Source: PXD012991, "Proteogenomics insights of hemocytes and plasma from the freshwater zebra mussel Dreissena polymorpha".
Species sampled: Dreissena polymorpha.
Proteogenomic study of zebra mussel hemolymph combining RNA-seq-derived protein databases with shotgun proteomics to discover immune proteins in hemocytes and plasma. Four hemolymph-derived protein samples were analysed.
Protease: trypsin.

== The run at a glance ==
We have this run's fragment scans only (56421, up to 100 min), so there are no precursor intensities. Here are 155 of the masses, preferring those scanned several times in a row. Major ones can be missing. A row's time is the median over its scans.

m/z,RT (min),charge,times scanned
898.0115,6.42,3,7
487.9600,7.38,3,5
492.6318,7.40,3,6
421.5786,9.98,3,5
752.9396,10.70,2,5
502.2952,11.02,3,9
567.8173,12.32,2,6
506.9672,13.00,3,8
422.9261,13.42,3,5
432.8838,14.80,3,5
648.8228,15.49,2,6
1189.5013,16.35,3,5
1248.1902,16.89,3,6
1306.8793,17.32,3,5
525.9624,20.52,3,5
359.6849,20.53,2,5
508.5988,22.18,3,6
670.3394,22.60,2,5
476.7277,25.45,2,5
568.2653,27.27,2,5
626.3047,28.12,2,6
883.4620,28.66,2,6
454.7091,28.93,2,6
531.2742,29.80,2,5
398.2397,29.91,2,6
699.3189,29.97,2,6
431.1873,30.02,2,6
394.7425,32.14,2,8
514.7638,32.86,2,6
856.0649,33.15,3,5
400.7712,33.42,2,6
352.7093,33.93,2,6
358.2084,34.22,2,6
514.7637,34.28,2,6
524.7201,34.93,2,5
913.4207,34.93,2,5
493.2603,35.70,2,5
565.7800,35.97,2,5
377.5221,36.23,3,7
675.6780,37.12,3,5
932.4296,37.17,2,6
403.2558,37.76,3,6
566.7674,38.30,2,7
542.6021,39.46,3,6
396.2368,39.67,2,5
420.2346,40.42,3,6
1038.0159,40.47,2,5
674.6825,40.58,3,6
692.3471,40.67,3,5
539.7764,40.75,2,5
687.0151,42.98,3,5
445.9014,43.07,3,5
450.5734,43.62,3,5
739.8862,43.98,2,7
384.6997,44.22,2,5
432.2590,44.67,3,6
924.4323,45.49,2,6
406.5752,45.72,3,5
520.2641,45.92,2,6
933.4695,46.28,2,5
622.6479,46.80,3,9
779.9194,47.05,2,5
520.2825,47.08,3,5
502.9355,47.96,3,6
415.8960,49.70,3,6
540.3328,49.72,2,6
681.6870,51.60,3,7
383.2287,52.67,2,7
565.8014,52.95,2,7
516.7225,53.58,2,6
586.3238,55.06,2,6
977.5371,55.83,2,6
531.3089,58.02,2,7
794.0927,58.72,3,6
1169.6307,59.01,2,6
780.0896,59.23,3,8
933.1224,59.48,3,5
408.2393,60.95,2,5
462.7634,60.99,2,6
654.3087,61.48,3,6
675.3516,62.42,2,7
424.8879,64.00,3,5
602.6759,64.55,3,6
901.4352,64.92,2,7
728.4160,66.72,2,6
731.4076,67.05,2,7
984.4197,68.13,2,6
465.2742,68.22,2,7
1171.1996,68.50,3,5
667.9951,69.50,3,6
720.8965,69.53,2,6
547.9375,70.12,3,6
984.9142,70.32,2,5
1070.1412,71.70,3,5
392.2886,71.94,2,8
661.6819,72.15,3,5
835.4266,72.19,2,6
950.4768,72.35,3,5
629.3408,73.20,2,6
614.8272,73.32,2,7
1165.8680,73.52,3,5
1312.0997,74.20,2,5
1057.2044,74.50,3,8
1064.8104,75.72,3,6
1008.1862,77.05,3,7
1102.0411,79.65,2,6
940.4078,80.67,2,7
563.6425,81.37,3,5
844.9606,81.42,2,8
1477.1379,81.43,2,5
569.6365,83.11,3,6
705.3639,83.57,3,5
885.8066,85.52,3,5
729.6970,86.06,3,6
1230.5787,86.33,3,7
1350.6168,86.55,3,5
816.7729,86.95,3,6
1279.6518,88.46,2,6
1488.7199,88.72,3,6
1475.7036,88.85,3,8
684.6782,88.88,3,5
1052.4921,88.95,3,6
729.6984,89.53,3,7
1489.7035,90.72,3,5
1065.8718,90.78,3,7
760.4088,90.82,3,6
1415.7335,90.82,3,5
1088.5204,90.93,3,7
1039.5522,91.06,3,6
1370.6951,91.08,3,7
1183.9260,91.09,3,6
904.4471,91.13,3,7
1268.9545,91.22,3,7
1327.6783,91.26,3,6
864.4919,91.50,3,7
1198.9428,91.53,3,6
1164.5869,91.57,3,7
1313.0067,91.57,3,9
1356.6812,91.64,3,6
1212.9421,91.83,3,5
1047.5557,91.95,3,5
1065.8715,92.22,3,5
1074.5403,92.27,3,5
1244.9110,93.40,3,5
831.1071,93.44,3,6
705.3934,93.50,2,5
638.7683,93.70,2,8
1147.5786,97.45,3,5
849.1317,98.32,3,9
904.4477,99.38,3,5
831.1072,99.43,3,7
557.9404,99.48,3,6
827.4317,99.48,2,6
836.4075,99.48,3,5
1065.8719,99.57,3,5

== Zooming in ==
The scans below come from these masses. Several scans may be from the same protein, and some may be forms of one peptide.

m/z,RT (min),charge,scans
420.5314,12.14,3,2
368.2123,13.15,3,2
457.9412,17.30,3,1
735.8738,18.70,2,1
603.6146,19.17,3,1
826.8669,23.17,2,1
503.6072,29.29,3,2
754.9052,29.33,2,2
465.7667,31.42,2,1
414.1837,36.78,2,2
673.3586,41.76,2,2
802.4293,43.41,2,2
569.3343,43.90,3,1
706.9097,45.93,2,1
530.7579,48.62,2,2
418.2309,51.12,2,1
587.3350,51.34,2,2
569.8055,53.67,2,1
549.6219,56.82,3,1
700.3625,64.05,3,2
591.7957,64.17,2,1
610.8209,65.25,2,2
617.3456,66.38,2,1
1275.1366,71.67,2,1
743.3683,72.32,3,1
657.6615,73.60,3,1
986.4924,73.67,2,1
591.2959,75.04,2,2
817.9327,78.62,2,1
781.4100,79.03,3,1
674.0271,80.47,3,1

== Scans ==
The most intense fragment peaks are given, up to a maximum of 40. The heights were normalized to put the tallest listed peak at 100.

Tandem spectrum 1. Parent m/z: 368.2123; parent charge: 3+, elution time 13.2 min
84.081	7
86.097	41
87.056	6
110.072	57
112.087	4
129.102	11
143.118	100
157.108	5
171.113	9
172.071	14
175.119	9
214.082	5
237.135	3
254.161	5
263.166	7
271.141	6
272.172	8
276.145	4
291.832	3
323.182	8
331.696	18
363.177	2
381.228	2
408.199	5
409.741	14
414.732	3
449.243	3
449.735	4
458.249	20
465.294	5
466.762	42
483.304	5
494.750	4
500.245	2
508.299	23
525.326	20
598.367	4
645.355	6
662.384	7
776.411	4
Proposed peptide: GINGVHPRPR
Confidence: 99%
Fragment annotation: 86.097 [imm(L/I)] | 87.056 [imm(N)] | 110.072 [imm(H)] | 112.087 [imm(R-17)] | 143.118 [a2] | 157.108 [y1-18] | 171.113 [b2] | 172.071 [int(NG)] | 175.119 [y1] | 237.135 [int(VH)] | 254.161 [y2-18] | 263.166 [y4(2+)] | 271.141 [int(NGV)] | 272.172 [y2] | 323.182 [y5-17(2+)] | 331.696 [y5(2+)] | 381.228 [y6(2+)] | 408.199 [int(NGVH)] | 409.741 [y7(2+)] | 458.249 [y8-17(2+)] | 466.762 [y8(2+)] | 508.299 [y4-17] | 525.326 [y4] | 645.355 [y5-17] | 662.384 [y5]

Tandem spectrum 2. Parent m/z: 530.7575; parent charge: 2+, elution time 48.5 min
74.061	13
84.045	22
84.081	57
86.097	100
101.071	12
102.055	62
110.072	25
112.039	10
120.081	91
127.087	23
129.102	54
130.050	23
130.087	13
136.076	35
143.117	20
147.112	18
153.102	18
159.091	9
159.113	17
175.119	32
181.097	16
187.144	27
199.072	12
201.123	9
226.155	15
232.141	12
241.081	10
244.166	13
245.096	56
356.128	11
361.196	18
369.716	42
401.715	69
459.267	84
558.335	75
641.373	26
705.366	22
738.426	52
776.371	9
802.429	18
Proposed peptide: [Acetyl]-SEPM[Oxidation]VGGLGR
Confidence: 99%
Fragment annotation: 84.045 [imm(E-18)] | 86.097 [imm(L/I)] | 102.055 [a1] | 130.050 [b1] | 175.119 [y1] | 232.141 [y2] | 241.081 [b2-18] | 245.096 [int(PM[Oxidation])] | 369.716 [y8-64(2+)] | 401.715 [y8(2+)] | 459.267 [y5] | 558.335 [y6] | 641.373 [y7-64] | 705.366 [y7] | 738.426 [y8-64] | 802.429 [y8]

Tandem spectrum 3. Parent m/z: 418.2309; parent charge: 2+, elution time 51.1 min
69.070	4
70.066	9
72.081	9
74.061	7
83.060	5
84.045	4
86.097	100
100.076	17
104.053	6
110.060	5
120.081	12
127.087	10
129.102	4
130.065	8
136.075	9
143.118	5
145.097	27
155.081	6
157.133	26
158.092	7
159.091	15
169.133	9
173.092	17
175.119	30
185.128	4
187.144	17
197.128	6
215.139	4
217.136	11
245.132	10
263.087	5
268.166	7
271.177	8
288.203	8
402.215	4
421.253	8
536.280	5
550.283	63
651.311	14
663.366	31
Proposed peptide: ATIMMLR
Confidence: 95%
Fragment annotation: 74.061 [imm(T)] | 86.097 [imm(L/I)] | 104.053 [imm(M)] | 145.097 [a2] | 155.081 [b2-18] | 158.092 [y1-17] | 173.092 [b2] | 175.119 [y1] | 187.144 [int(TI-28)] | 197.128 [int(TI-18)] | 215.139 [int(TI)] | 217.136 [int(IM-28)] | 245.132 [int(IM)] | 263.087 [int(MM)] | 268.166 [b3-18] | 271.177 [y2-17] | 288.203 [y2] | 402.215 [y3-17] | 550.283 [y4] | 663.366 [y5]

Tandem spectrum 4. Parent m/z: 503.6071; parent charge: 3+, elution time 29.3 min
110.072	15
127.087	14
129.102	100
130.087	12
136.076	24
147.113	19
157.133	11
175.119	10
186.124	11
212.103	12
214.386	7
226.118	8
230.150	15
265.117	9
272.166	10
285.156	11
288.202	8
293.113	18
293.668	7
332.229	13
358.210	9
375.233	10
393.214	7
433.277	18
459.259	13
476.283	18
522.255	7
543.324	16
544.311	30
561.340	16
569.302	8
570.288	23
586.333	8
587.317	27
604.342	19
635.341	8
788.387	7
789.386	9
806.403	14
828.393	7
Proposed peptide: TKYELNGVQTGK[Carbamyl]K
Confidence: 90%
Fragment annotation: 129.102 [y1-18] | 130.087 [y1-17] | 136.076 [imm(Y)] | 147.113 [y1] | 230.150 [b2] | 285.156 [int(LNG)] | 293.668 [y5-18(2+)] | 358.210 [y3-17] | 375.233 [y3] | 393.214 [b3] | 459.259 [y4-17] | 476.283 [y4] | 522.255 [b4] | 586.333 [y5-18] | 587.317 [y5-17] | 604.342 [y5] | 635.341 [b5] | 788.387 [b7-18] | 789.386 [b7-17] | 806.403 [b7]

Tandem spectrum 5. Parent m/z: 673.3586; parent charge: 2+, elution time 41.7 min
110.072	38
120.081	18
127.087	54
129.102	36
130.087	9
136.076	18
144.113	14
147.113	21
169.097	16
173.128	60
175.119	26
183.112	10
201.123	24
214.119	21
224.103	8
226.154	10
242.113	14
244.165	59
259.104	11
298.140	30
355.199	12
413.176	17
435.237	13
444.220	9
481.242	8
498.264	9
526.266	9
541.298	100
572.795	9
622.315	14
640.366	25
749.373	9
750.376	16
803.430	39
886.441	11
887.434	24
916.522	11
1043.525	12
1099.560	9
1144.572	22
Proposed peptide: K[Carbamyl]SGNIYVPAEPK
Confidence: 90%
Fragment annotation: 129.102 [y1-18] | 130.087 [y1-17] | 136.076 [imm(Y)] | 144.113 [a1] | 147.113 [y1] | 226.154 [y2-18] | 242.113 [b2-17] | 244.165 [y2] | 259.104 [int(SGN)] | 298.140 [int(PAE)] | 355.199 [y3-18] | 413.176 [b4-17] | 526.266 [b5-17] | 541.298 [y5] | 640.366 [y6] | 803.430 [y7]

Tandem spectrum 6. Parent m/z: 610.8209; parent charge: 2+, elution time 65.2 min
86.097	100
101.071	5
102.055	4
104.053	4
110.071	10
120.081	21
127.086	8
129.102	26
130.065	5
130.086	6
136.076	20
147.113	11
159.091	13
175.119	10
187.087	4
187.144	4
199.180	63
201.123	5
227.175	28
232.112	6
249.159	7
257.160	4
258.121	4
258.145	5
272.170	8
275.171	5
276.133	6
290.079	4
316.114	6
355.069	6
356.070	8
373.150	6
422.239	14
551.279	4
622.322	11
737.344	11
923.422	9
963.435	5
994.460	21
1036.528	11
Proposed peptide: IIAWDAEFQK
Confidence: 99%
Fragment annotation: 86.097 [imm(L/I)] | 101.071 [imm(Q)] | 102.055 [imm(E)] | 120.081 [imm(F)] | 129.102 [y1-18] | 130.086 [y1-17] | 147.113 [y1] | 159.091 [imm(W)] | 199.180 [a2] | 227.175 [b2] | 257.160 [y2-18] | 258.121 [int(AW)] | 258.145 [y2-17] | 275.171 [y2] | 276.133 [int(FQ)] | 316.114 [int(DAE)] | 373.150 [int(AWD)] | 422.239 [y3] | 551.279 [y4] | 622.322 [y5] | 737.344 [y6] | 923.422 [y7] | 994.460 [y8]

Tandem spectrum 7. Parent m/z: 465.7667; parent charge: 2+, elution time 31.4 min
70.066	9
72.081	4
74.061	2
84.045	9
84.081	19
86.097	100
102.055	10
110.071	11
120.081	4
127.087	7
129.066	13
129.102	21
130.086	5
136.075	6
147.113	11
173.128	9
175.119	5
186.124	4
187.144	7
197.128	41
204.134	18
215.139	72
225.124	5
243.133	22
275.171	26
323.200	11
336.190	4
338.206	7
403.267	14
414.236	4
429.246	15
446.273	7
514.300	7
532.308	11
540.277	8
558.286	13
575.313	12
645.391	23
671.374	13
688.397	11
Proposed peptide: EILEK[Carbamyl]AGK
Confidence: 90%
Fragment annotation: 84.045 [imm(E-18)] | 84.081 [imm(K-17)] | 86.097 [imm(L/I)] | 102.055 [a1] | 129.066 [int(AG)] | 129.102 [y1-18] | 130.086 [y1-17] | 147.113 [y1] | 186.124 [y2-18] | 204.134 [y2] | 215.139 [a2] | 225.124 [b2-18] | 243.133 [b2] | 275.171 [y3] | 336.190 [y6-17(2+)] | 338.206 [b3-18] | 414.236 [int(LEK[Carbamyl])] | 429.246 [y4-17] | 446.273 [y4] | 558.286 [y5-17] | 575.313 [y5] | 671.374 [y6-17] | 688.397 [y6]

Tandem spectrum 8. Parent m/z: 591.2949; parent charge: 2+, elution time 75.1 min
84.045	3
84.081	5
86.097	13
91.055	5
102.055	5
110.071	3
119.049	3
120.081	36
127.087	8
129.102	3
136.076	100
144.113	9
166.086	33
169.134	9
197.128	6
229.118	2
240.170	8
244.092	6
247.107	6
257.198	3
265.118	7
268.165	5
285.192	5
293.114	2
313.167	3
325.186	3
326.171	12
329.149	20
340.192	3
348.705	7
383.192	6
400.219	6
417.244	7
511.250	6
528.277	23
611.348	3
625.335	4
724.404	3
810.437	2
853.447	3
Proposed peptide: K[Carbamyl]IDQPVEYF
Confidence: 55%
Close rivals: [Carbamyl]-KIDQPVEYF (30%)
These differ only in where the modification sits.
Fragment annotation under the best match: 84.045 [imm(E-18)] | 86.097 [imm(L/I)] | 102.055 [imm(E)] | 120.081 [imm(F)] | 136.076 [imm(Y)] | 144.113 [a1] | 166.086 [y1] | 169.134 [int(PV-28)] | 197.128 [int(PV)] | 229.118 [int(ID)] | 244.092 [int(DQ)] | 257.198 [a2] | 265.118 [int(EY-28)] | 268.165 [b2-17] | 285.192 [b2] | 293.114 [int(EY)] | 313.167 [b5(2+)] | 325.186 [int(QPV)] | 326.171 [int(PVE)] | 329.149 [y2] | 383.192 [b3-17] | 400.219 [b3] | 511.250 [b4-17] | 528.277 [b4] | 625.335 [b5] | 724.404 [b6] | 853.447 [b7]

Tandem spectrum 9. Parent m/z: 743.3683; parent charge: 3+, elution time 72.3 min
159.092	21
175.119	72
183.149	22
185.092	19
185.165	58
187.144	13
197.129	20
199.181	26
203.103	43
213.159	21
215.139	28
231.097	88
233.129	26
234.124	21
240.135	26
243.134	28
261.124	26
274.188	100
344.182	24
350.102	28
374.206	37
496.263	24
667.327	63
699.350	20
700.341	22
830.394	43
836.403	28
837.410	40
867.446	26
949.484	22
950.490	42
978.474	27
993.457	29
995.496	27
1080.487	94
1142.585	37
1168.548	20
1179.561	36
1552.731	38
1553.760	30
Proposed peptide: VLDSM[Oxidation]LPYLVSYYGNPHSR isolated at M+1
Confidence: 99%
Fragment annotation: 175.119 [y1] | 185.165 [a2] | 213.159 [b2] | 350.102 [int(DSM[Oxidation])] | 374.206 [int(LPY)] | 496.263 [y4] | 667.327 [y6] | 830.394 [y7] | 993.457 [y8] | 1080.487 [y9] | 1179.561 [y10] | 1552.731 [y13]

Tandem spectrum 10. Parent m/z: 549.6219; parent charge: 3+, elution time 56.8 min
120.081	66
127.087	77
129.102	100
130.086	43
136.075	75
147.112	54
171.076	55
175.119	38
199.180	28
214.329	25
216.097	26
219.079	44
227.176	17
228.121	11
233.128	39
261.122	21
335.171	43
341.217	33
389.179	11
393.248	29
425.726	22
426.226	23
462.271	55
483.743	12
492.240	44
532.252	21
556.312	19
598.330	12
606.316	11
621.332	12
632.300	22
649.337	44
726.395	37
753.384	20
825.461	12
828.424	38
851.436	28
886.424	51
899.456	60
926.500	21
Proposed peptide: YK[Carbamyl]SQVVAGTNYFVK
Confidence: 85%
Fragment annotation: 120.081 [imm(F)] | 129.102 [y1-18] | 130.086 [y1-17] | 136.075 [imm(Y)] | 147.112 [y1] | 335.171 [b2] | 393.248 [y3] | 532.252 [b4-18] | 556.312 [y4] | 621.332 [a5] | 632.300 [b5-17] | 649.337 [b5] | 753.384 [y6-18] | 828.424 [y7] | 899.456 [y8]

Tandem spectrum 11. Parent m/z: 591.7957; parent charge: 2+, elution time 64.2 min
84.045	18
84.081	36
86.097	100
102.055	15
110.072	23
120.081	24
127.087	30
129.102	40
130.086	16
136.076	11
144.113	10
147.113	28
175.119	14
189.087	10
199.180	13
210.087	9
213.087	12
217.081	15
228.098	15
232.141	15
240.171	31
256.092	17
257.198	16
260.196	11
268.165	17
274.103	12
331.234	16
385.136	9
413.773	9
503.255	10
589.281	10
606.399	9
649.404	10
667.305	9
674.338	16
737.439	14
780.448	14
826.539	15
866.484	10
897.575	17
Proposed peptide: DGTEMFK[Carbamyl]ALK
Confidence: 85%
Fragment annotation: 84.045 [imm(E-18)] | 84.081 [imm(K-17)] | 86.097 [imm(L/I)] | 102.055 [imm(E)] | 120.081 [imm(F)] | 129.102 [y1-18] | 130.086 [y1-17] | 147.113 [y1] | 256.092 [b3-18] | 260.196 [y2] | 274.103 [b3] | 331.234 [y3] | 385.136 [b4-18] | 649.404 [y5] | 780.448 [y6]

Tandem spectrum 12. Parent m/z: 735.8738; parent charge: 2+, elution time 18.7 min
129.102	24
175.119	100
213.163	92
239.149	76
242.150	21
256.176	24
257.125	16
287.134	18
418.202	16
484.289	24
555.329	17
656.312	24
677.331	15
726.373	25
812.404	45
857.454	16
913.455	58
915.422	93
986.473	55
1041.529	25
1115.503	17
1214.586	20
Proposed peptide: VRVEAPQSGGGQER isolated at M+1
Confidence: 90%
Fragment annotation: 175.119 [y1] | 239.149 [b2-17] | 256.176 [b2] | 287.134 [y2-17] | 484.289 [b4] | 555.329 [b5] | 677.331 [y13-17(2+)] | 726.373 [p-18(2+)] | 915.422 [y9] | 986.473 [y10] | 1115.503 [y11] | 1214.586 [y12]

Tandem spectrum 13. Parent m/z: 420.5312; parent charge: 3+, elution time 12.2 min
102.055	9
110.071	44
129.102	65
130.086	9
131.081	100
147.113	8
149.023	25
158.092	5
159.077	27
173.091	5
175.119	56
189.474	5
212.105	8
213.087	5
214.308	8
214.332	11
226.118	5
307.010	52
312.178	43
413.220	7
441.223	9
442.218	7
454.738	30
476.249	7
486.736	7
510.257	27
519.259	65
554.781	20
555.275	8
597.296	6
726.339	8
Proposed peptide: SAEM[Oxidation]RLDEHR
Confidence: 99%
Fragment annotation: 102.055 [imm(E)] | 110.071 [imm(H)] | 131.081 [a2] | 158.092 [y1-17] | 159.077 [b2] | 175.119 [y1] | 312.178 [y2] | 413.220 [y6(2+)] | 441.223 [y3] | 454.738 [y7-64(2+)] | 486.736 [y7(2+)]

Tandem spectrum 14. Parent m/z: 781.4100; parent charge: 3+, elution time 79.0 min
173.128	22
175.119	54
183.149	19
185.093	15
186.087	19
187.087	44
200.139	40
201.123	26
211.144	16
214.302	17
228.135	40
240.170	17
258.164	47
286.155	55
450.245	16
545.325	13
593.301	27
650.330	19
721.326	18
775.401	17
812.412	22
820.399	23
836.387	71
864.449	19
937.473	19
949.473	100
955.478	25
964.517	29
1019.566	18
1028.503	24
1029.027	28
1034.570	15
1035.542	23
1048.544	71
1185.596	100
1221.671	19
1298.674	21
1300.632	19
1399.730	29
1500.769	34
Proposed peptide: VWESINLTTLHVIGEAEFQR
Confidence: 99%
Fragment annotation: 173.128 [int(SI-28)] | 175.119 [y1] | 200.139 [int(IN-28)] | 201.123 [int(SI)] | 228.135 [int(IN)] | 258.164 [a2] | 286.155 [b2] | 450.245 [y3] | 593.301 [y10(2+)] | 650.330 [y5] | 775.401 [p-18(3+)] | 836.387 [y7] | 864.449 [y15(2+)] | 949.473 [y8] | 964.517 [y17(2+)] | 1029.027 [y18(2+)] | 1048.544 [y9] | 1185.596 [y10] | 1298.674 [y11] | 1399.730 [y12] | 1500.769 [y13]

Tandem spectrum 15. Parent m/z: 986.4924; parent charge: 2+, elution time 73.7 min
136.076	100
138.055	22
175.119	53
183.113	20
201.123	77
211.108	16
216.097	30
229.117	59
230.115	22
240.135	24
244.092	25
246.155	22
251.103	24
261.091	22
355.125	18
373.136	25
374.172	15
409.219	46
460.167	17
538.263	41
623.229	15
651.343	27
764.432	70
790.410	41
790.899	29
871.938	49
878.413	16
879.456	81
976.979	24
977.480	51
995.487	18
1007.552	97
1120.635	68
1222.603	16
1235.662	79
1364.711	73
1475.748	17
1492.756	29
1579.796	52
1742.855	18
Proposed peptide: EVYSQEDIKDLIEYAR isolated at M+1
Confidence: 99%
Fragment annotation: 136.076 [imm(Y)] | 175.119 [y1] | 201.123 [a2] | 211.108 [b2-18] | 216.097 [int(SQ)] | 229.117 [b2] | 246.155 [y2] | 251.103 [int(YS)] | 355.125 [int(QED-18)] | 373.136 [int(QED)] | 374.172 [b3-18] | 409.219 [y3] | 460.167 [int(SQED)] | 538.263 [y4] | 651.343 [y5] | 764.432 [y6] | 790.410 [y13(2+)] | 871.938 [y14(2+)] | 879.456 [y7] | 976.979 [p-18(2+)] | 977.480 [p-17(2+)] | 1007.552 [y8] | 1120.635 [y9] | 1235.662 [y10] | 1364.711 [y11] | 1475.748 [y12-17] | 1492.756 [y12] | 1579.796 [y13] | 1742.855 [y14]

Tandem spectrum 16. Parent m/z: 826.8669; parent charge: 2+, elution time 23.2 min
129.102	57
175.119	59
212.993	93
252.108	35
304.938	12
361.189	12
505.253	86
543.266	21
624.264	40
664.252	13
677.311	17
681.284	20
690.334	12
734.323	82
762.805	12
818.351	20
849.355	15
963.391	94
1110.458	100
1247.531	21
Proposed peptide: KYNHFNDGGDC[Carbamidomethyl]GLR
Confidence: 99%
Fragment annotation: 175.119 [y1] | 252.108 [int(NH)] | 505.253 [y4] | 543.266 [b4] | 624.264 [y11(2+)] | 681.284 [y12(2+)] | 690.334 [b5] | 734.323 [y7] | 818.351 [p-17(2+)] | 849.355 [y8] | 963.391 [y9] | 1110.458 [y10] | 1247.531 [y11]

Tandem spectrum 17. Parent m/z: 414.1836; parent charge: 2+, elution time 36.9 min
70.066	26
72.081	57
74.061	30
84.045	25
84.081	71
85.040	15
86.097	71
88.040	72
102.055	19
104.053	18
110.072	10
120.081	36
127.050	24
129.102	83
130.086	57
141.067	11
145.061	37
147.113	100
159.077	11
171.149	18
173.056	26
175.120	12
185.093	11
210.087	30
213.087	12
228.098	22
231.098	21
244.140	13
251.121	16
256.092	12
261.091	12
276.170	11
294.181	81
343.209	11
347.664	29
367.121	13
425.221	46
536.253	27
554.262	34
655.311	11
Compared with scan 11, this peptide measures about 355.22 Da lighter. Shared peaks include that scan's y1. Shifted by that mass: scan 11's y5 to 294.181 (y2 here), y6 to 425.221 (y3 here).
Proposed peptide: DGTEMFK
Confidence: 99%
Fragment annotation: 74.061 [imm(T)] | 84.045 [imm(E-18)] | 84.081 [imm(K-17)] | 88.040 [a1] | 102.055 [imm(E)] | 104.053 [imm(M)] | 120.081 [imm(F)] | 129.102 [y1-18] | 130.086 [y1-17] | 141.067 [int(GT-18)] | 145.061 [a2] | 147.113 [y1] | 159.077 [int(GT)] | 173.056 [b2] | 213.087 [int(TE-18)] | 231.098 [int(TE)] | 256.092 [b3-18] | 261.091 [int(EM)] | 276.170 [y2-18] | 294.181 [y2] | 347.664 [y6-18(2+)] | 425.221 [y3] | 536.253 [y4-18] | 554.262 [y4] | 655.311 [y5]

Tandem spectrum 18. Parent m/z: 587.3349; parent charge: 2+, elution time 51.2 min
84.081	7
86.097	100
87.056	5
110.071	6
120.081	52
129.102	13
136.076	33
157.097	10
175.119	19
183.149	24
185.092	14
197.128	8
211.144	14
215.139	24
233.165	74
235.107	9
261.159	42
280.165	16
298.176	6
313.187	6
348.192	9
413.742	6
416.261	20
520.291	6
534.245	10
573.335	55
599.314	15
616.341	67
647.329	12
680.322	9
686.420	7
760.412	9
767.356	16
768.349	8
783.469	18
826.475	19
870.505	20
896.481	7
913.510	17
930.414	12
Proposed peptide: IFSPLPSK[Carbamyl]GGK
Confidence: 25%
Close rivals: IFSPLPSKGGK[Carbamyl] (10%)
These differ only in where the modification sits.
Fragment annotation under the best match: 84.081 [imm(K-17)] | 86.097 [imm(L/I)] | 120.081 [imm(F)] | 129.102 [y1-18] | 157.097 [int(SP-28)] | 183.149 [int(PL-28)] | 185.092 [int(SP)] | 211.144 [int(PL)] | 233.165 [a2] | 235.107 [int(FS)] | 261.159 [b2] | 280.165 [int(SPL-18)] | 298.176 [int(SPL)] | 348.192 [b3] | 413.742 [y8(2+)] | 599.314 [y6-17] | 616.341 [y6] | 826.475 [y8] | 896.481 [b8-17] | 913.510 [b8]

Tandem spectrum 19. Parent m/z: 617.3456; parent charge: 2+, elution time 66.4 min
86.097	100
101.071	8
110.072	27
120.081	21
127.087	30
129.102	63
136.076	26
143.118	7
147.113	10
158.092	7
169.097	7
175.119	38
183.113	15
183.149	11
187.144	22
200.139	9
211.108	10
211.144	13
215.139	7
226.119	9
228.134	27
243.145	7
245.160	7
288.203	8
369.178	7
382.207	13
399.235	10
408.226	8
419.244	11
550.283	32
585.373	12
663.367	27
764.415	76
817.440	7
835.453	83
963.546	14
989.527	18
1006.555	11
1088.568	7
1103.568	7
Compared with scan 3, the neutral mass is about 398.23 Da heavier. Shared peaks include that scan's y1, y2, y4 and y5.
Proposed peptide: LNK[Carbamyl]ATIMMLR
Confidence: 90%
Fragment annotation: 86.097 [imm(L/I)] | 158.092 [y1-17] | 175.119 [y1] | 187.144 [int(TI-28)] | 200.139 [a2] | 211.108 [b2-17] | 215.139 [int(TI)] | 228.134 [b2] | 243.145 [int(K[Carbamyl]A)] | 288.203 [y2] | 382.207 [b3-17] | 399.235 [b3] | 408.226 [b7(2+)] | 419.244 [y3] | 550.283 [y4] | 663.367 [y5] | 764.415 [y6] | 817.440 [y7-18] | 835.453 [y7] | 989.527 [y8-17] | 1006.555 [y8] | 1103.568 [y9-17]

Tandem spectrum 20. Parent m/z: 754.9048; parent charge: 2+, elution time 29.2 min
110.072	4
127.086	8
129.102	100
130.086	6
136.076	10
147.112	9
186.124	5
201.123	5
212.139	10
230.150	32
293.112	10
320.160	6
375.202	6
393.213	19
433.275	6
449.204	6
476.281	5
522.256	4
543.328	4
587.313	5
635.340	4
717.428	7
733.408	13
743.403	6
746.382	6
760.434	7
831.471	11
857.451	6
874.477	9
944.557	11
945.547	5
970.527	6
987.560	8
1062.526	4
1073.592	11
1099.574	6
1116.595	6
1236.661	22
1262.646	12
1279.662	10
Proposed peptide: TKYELNGVQTGK[Carbamyl]K
Confidence: 30%
Fragment annotation: 129.102 [y1-18] | 130.086 [y1-17] | 136.076 [imm(Y)] | 147.112 [y1] | 212.139 [b2-18] | 230.150 [b2] | 293.112 [int(YE)] | 375.202 [b6(2+)] | 393.213 [b3] | 476.281 [y4] | 522.256 [b4] | 587.313 [y5-17] | 635.340 [b5] | 743.403 [y7-17] | 746.382 [p-17(2+)] | 760.434 [y7] | 857.451 [y8-17] | 874.477 [y8] | 970.527 [y9-17] | 987.560 [y9] | 1099.574 [y10-17] | 1116.595 [y10] | 1262.646 [y11-17] | 1279.662 [y11]

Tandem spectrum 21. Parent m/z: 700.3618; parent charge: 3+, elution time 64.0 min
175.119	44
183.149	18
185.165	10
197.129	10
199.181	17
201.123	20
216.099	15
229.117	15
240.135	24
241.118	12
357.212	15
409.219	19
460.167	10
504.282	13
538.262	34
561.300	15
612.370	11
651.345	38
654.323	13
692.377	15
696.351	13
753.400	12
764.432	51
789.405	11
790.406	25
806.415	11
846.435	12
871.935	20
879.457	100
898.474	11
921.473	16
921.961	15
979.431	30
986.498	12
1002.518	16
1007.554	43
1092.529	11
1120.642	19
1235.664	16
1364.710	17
Proposed peptide: KEVYSQEDIKDLIEYAR
Confidence: 99%
Fragment annotation: 175.119 [y1] | 201.123 [int(EV-28)] | 216.099 [int(SQ)] | 229.117 [int(EV)] | 240.135 [b2-18] | 241.118 [b2-17] | 357.212 [b3] | 409.219 [y3] | 460.167 [int(SQED)] | 504.282 [y8(2+)] | 538.262 [y4] | 651.345 [y5] | 764.432 [y6] | 790.406 [y13(2+)] | 871.935 [y14(2+)] | 879.457 [y7] | 921.473 [y15(2+)] | 979.431 [b8] | 1007.554 [y8] | 1092.529 [b9] | 1120.642 [y9] | 1235.664 [y10] | 1364.710 [y11]

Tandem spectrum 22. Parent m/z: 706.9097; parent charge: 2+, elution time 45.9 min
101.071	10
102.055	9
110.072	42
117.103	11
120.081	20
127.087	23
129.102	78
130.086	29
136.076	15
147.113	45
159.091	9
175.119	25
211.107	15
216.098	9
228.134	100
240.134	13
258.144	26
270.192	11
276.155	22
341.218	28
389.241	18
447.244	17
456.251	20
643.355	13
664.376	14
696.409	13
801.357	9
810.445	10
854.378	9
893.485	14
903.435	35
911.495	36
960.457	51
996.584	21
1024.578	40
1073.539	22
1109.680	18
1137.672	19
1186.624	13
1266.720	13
Proposed peptide: RIPLTDNTIIEK
Confidence: 99%
Fragment annotation: 102.055 [imm(E)] | 129.102 [y1-18] | 130.086 [y1-17] | 147.113 [y1] | 258.144 [y2-18] | 270.192 [b2] | 276.155 [y2] | 389.241 [y3] | 447.244 [b8-18(2+)] | 456.251 [b8(2+)] | 696.409 [b6] | 810.445 [b7] | 893.485 [b8-18] | 911.495 [b8] | 996.584 [a9] | 1024.578 [b9] | 1137.672 [b10]
Further peaks fit a co-eluting peptide: VQIIGPGGANVTC[Carbamidomethyl]K, 2+, precursor 707.38. Ions: 228.134 [b2] | 341.218 [b3] | 903.435 [y9] | 960.457 [y10] | 1073.539 [y11] | 1186.624 [y12]

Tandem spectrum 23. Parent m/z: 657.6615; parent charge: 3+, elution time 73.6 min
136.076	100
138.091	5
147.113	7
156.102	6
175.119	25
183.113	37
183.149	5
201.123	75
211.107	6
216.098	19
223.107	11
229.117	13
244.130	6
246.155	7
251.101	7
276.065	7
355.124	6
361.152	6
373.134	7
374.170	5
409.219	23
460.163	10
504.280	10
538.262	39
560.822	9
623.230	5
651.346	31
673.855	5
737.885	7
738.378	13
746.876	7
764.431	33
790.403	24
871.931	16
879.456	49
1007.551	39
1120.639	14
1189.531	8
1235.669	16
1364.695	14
Relative to scan 21, the neutral mass is about 128.10 Da lighter. Recurring here: that scan's y7, y8, y8(2+), y9, y10, y11, y13(2+) and y14(2+). Moved by the same mass: that scan's b3 to 229.117 (b2 here).
Proposed peptide: EVYSQEDIKDLIEYAR
Confidence: 99%
Fragment annotation: 136.076 [imm(Y)] | 175.119 [y1] | 201.123 [a2] | 211.107 [b2-18] | 216.098 [int(SQ)] | 223.107 [int(YS-28)] | 229.117 [b2] | 244.130 [int(KD)] | 246.155 [y2] | 251.101 [int(YS)] | 355.124 [int(QED-18)] | 373.134 [int(QED)] | 374.170 [b3-18] | 409.219 [y3] | 504.280 [y8(2+)] | 538.262 [y4] | 560.822 [y9(2+)] | 651.346 [y5] | 673.855 [y11-18(2+)] | 737.885 [y12-18(2+)] | 738.378 [y12-17(2+)] | 764.431 [y6] | 790.403 [y13(2+)] | 871.931 [y14(2+)] | 879.456 [y7] | 1007.551 [y8] | 1120.639 [y9] | 1189.531 [b10-18] | 1235.669 [y10] | 1364.695 [y11]

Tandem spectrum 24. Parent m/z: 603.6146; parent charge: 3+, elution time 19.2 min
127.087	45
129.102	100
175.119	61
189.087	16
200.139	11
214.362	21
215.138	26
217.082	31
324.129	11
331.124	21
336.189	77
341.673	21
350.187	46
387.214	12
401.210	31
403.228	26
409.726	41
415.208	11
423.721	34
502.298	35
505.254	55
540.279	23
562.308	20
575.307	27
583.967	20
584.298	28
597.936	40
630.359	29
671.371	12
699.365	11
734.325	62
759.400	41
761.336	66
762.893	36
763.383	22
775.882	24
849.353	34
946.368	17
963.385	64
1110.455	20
Compared with scan 16, this peptide measures about 156.10 Da heavier. The peaks in common include that scan's y1, y4, y7, y8, y9 and y10. Moved by the same mass: scan 16's b4 to 699.365 (b5 here).
Proposed peptide: RKYNHFNDGGDC[Carbamidomethyl]GLR
Confidence: 99%
Fragment annotation: 175.119 [y1] | 341.673 [b5-17(2+)] | 350.187 [b5(2+)] | 415.208 [b6-17(2+)] | 423.721 [b6(2+)] | 505.254 [y4] | 562.308 [b4] | 597.936 [p-17(3+)] | 671.371 [a5] | 699.365 [b5] | 734.325 [y7] | 849.353 [y8] | 946.368 [y9-17] | 963.385 [y9] | 1110.455 [y10]

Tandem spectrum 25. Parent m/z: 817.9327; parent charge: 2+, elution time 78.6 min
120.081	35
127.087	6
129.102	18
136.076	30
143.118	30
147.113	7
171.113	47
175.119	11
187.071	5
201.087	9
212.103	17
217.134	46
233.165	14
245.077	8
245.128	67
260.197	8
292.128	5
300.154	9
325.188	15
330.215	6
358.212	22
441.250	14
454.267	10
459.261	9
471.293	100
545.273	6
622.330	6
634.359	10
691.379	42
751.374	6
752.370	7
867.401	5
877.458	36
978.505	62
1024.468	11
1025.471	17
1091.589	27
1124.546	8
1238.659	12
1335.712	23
Proposed peptide: VAEPFITWGYPNLK
Confidence: 99%
Fragment annotation: 120.081 [imm(F)] | 129.102 [y1-18] | 136.076 [imm(Y)] | 143.118 [a2] | 147.113 [y1] | 171.113 [b2] | 201.087 [int(AE)] | 212.103 [int(PN)] | 217.134 [int(PF-28)] | 245.128 [int(PF)] | 260.197 [y2] | 300.154 [b3] | 325.188 [int(PNL)] | 358.212 [int(PFI)] | 454.267 [y4-17] | 459.261 [int(PFIT)] | 471.293 [y4] | 634.359 [y5] | 691.379 [y6] | 877.458 [y7] | 978.505 [y8] | 1091.589 [y9] | 1238.659 [y10] | 1335.712 [y11]

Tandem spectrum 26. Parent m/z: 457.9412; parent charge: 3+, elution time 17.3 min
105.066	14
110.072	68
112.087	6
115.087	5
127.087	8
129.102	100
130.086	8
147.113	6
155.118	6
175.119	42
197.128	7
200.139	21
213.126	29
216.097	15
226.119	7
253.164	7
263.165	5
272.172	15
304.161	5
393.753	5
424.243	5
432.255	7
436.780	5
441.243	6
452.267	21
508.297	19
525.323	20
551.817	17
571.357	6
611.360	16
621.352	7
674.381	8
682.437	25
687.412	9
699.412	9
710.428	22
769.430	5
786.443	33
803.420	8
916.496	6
Relative to scan 1, the neutral mass is about 269.19 Da heavier. The peaks in common include that scan's y1, y2, y4 and y4(2+).
Proposed peptide: IRGINGVHPRPR
Confidence: 95%
Fragment annotation: 110.072 [imm(H)] | 112.087 [imm(R-17)] | 127.087 [b2-17(2+)] | 175.119 [y1] | 253.164 [b2-17] | 263.165 [y4(2+)] | 272.172 [y2] | 424.243 [b8(2+)] | 452.267 [p-17(3+)] | 508.297 [y4-17] | 525.323 [y4] | 551.817 [y10(2+)] | 611.360 [b6] | 621.352 [y11-17(2+)] | 682.437 [a7] | 710.428 [b7]

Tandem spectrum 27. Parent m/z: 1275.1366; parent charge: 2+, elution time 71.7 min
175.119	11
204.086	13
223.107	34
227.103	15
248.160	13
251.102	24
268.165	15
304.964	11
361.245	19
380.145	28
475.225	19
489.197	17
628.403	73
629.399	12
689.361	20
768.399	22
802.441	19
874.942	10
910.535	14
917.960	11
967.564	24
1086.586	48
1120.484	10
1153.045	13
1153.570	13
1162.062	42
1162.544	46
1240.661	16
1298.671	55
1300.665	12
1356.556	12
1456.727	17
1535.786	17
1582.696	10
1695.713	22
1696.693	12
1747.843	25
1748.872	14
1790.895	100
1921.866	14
Proposed peptide: IIPEFDSPGHSESWGPANPGLLTK
Confidence: 90%
Fragment annotation: 248.160 [y2] | 268.165 [int(PGL)] | 361.245 [y3] | 489.197 [int(PEFD)] | 628.403 [y6] | 910.535 [y9] | 917.960 [y18(2+)] | 967.564 [y10] | 1153.045 [y22-18(2+)] | 1162.062 [y22(2+)] | 1162.544 [b11-18] | 1240.661 [y12] | 1456.727 [y14] | 1582.696 [b14] | 1747.843 [y17] | 1921.866 [b18]

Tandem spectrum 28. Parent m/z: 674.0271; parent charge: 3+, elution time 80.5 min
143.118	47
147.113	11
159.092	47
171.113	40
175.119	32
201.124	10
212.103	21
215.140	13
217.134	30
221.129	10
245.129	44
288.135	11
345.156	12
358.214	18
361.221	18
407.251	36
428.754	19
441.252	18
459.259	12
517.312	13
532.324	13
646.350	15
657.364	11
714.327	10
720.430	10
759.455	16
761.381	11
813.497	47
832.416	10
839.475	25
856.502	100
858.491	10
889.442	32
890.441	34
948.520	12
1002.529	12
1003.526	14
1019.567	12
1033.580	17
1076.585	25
Relative to scan 25, the neutral mass is about 385.21 Da heavier. Shared peaks include scan 25's b2. Shifted by that mass: that scan's y1 to 532.324 (y4 here), y4 to 856.502 (y7 here), y5 to 1019.567 (y8 here), y6 to 1076.585 (y9 here).
Proposed peptide: VAEPFITWGYPNLK[Carbamyl]SVR
Confidence: 90%
Fragment annotation: 143.118 [a2] | 159.092 [imm(W)] | 171.113 [b2] | 175.119 [y1] | 212.103 [int(PN)] | 215.140 [int(IT)] | 217.134 [int(PF-28)] | 245.129 [int(PF)] | 288.135 [int(TW)] | 345.156 [int(TWG)] | 358.214 [int(PFI)] | 361.221 [y3] | 428.754 [y7(2+)] | 459.259 [int(PFIT)] | 532.324 [y4] | 657.364 [b6] | 759.455 [y6] | 839.475 [y7-17] | 856.502 [y7] | 1002.529 [y8-17] | 1003.526 [y8-17 13C] | 1019.567 [y8] | 1076.585 [y9]

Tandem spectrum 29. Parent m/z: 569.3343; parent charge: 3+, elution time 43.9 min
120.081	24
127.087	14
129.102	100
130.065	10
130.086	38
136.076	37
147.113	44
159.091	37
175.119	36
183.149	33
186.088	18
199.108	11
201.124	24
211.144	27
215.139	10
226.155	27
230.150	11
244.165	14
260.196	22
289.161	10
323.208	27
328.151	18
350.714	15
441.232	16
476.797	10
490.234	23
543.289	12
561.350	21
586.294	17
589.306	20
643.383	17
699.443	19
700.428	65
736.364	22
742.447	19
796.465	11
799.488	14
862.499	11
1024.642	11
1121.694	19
Proposed peptide: [Acetyl]-ANTKQPPKVPETLLK
Confidence: 90%
Fragment annotation: 129.102 [y1-18] | 130.086 [y1-17] | 147.113 [y1] | 260.196 [y2] | 323.208 [int(PPK)] | 328.151 [int(PET)] | 350.714 [y6(2+)] | 441.232 [int(PETL)] | 561.350 [y10(2+)] | 700.428 [y6] | 799.488 [y7] | 1024.642 [y9] | 1121.694 [y10]

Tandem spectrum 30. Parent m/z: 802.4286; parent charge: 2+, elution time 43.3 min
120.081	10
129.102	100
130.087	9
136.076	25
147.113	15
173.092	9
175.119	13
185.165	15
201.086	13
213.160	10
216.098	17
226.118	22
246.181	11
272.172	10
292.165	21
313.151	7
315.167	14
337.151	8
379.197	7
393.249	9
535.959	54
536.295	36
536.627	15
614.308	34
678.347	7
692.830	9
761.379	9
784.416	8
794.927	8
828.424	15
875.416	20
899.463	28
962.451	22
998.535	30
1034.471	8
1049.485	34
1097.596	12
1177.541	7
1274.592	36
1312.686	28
Against scan 10, the neutral mass is about 43.00 Da lighter. The peaks in common include that scan's y1, y3, y7 and y8. Moved by the same mass: scan 10's b2 to 292.165.
Proposed peptide: YKSQVVAGTNYFVK
Confidence: 99%
Fragment annotation: 120.081 [imm(F)] | 129.102 [y1-18] | 130.087 [y1-17] | 136.076 [imm(Y)] | 147.113 [y1] | 246.181 [y2] | 292.165 [b2] | 315.167 [int(SQV)] | 379.197 [b3] | 393.249 [y3] | 828.424 [y7] | 899.463 [y8] | 998.535 [y9] | 1097.596 [y10] | 1312.686 [y12]
Further peaks fit a co-eluting peptide: AEQPQSSGGFPGGMPR, 2+, precursor 801.87. Ions: 175.119 [y1] | 201.086 [b2] | 272.172 [y2] | 614.308 [y6] | 761.379 [y7] | 875.416 [y9] | 962.451 [y10] | 1049.485 [y11] | 1177.541 [y12] | 1274.592 [y13]

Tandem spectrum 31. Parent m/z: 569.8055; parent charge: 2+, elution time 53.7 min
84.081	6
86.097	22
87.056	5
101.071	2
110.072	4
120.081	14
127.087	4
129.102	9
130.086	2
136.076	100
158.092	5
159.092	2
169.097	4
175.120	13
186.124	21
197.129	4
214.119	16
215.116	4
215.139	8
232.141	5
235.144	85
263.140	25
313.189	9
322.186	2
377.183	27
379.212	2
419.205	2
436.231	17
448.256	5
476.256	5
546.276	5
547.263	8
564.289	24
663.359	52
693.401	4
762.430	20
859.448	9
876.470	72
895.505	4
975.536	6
Proposed peptide: YVNVVQGFGR
Confidence: 99%
Fragment annotation: 87.056 [imm(N)] | 101.071 [imm(Q)] | 120.081 [imm(F)] | 136.076 [imm(Y)] | 158.092 [y1-17] | 175.120 [y1] | 186.124 [int(VN-28)] | 214.119 [int(VN)] | 215.116 [y2-17] | 232.141 [y2] | 235.144 [a2] | 263.140 [b2] | 313.189 [int(VNV)] | 377.183 [b3] | 379.212 [y3] | 419.205 [y4-17] | 436.231 [y4] | 448.256 [a4] | 476.256 [b4] | 547.263 [y5-17] | 564.289 [y5] | 663.359 [y6] | 762.430 [y7] | 859.448 [y8-17] | 876.470 [y8] | 975.536 [y9]

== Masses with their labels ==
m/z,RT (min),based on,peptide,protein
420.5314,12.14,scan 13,SAEM[Oxidation]RLDEHR,Beta-hexosaminidase (A0A9D4MGN2)
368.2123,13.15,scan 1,GINGVHPRPR,Large ribosomal subunit protein uL30 (A0A9D3Z553)
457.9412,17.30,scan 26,IRGINGVHPRPR,Large ribosomal subunit protein uL30 (A0A9D3Z553)
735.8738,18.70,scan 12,VRVEAPQSGGGQER isolated at M+1,cysteine desulfurase (A0A9D3Z366)
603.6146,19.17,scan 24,RKYNHFNDGGDC[Carbamidomethyl]GLR,Large ribosomal subunit protein uL30 (A0A9D3Z553)
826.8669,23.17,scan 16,KYNHFNDGGDC[Carbamidomethyl]GLR,Large ribosomal subunit protein uL30 (A0A9D3Z553)
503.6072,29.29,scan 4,TKYELNGVQTGK[Carbamyl]K,Cystatin domain-containing protein (A0A9D4CI23)
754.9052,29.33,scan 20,TKYELNGVQTGK[Carbamyl]K (only a guess),"Cystatin domain-containing protein (A0A9D4CI23), if the peptide is right"
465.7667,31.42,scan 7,EILEK[Carbamyl]AGK,Cystatin domain-containing protein (A0A9D4CI23)
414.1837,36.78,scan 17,DGTEMFK,Cystatin domain-containing protein (A0A9D4CI23)
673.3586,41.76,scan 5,K[Carbamyl]SGNIYVPAEPK,Large ribosomal subunit protein uL30 (A0A9D3Z553)
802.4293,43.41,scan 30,YKSQVVAGTNYFVK,Cystatin domain-containing protein (A0A9D4CI23)
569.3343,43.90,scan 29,[Acetyl]-ANTKQPPKVPETLLK,Large ribosomal subunit protein uL30 (A0A9D3Z553)
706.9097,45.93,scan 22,RIPLTDNTIIEK,Large ribosomal subunit protein uL30 (A0A9D3Z553)
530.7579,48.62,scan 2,[Acetyl]-SEPM[Oxidation]VGGLGR,Cystatin domain-containing protein (A0A9D4CI23)
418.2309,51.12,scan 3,ATIMMLR,Large ribosomal subunit protein uL30 (A0A9D3Z553)
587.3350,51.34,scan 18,IFSPLPSK[Carbamyl]GGK (only a guess),"Cystatin domain-containing protein (A0A9D4CI23), if the peptide is right"
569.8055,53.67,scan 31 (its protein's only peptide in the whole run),YVNVVQGFGR,Ubiquitin-like domain-containing protein (A0A9D4KVG1) (rests on one peptide)
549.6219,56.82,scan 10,YK[Carbamyl]SQVVAGTNYFVK,Cystatin domain-containing protein (A0A9D4CI23)
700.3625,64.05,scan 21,KEVYSQEDIKDLIEYAR,Beta-hexosaminidase (A0A9D4MGN2)
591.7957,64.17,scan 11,DGTEMFK[Carbamyl]ALK,Cystatin domain-containing protein (A0A9D4CI23)
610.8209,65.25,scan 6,IIAWDAEFQK,Echinoderm microtubule-associated protein-like 2 (A0A9D4LKE9)
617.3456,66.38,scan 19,LNK[Carbamyl]ATIMMLR,Large ribosomal subunit protein uL30 (A0A9D3Z553)
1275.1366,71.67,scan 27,IIPEFDSPGHSESWGPANPGLLTK,Beta-hexosaminidase (A0A9D4MGN2)
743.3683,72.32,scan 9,VLDSM[Oxidation]LPYLVSYYGNPHSR isolated at M+1,cysteine desulfurase (A0A9D3Z366)
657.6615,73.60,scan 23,EVYSQEDIKDLIEYAR,Beta-hexosaminidase (A0A9D4MGN2)
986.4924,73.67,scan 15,EVYSQEDIKDLIEYAR isolated at M+1,Beta-hexosaminidase (A0A9D4MGN2)
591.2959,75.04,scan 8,K[Carbamyl]IDQPVEYF (site uncertain),Cystatin domain-containing protein (A0A9D4CI23)
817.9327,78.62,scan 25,VAEPFITWGYPNLK,Large ribosomal subunit protein uL30 (A0A9D3Z553)
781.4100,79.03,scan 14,VWESINLTTLHVIGEAEFQR,Echinoderm microtubule-associated protein-like 2 (A0A9D4LKE9)
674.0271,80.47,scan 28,VAEPFITWGYPNLK[Carbamyl]SVR,Large ribosomal subunit protein uL30 (A0A9D3Z553)

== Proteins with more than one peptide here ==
- Scans 1, 3, 5, 16, 19, 22, 24, 25, 26, 28 and 29: 11 peptides of Large ribosomal subunit protein uL30 (DPMN_069956, A0A9D3Z553). These scans cover residues 2-16, 73-84, 91-102, 121-147, 162-173 and 218-232 of its 244 residues.
- Scans 2, 4, 7, 8, 10, 11, 17 and 30: 7 peptides of Cystatin domain-containing protein (DPMN_051146, A0A9D4CI23). These scans cover residues 2-11, 29-60 and 85-105 of its 105 residues. Scans 18 and 20 may belong here too.
- Scans 6 and 14: 2 peptides of Echinoderm microtubule-associated protein-like 2 (DPMN_101980, A0A9D4LKE9). These scans cover residues 313-332 and 492-501 of its 825 residues.
- Scans 9 and 12: 2 peptides of cysteine desulfurase (DPMN_070462, A0A9D3Z366). These scans cover residues 47-65 and 250-263 of its 431 residues.
- Scans 13, 15, 21, 23 and 27: 4 peptides of Beta-hexosaminidase (DPMN_038219, A0A9D4MGN2). These scans cover residues 264-280, 286-309 and 524-533 of its 559 residues.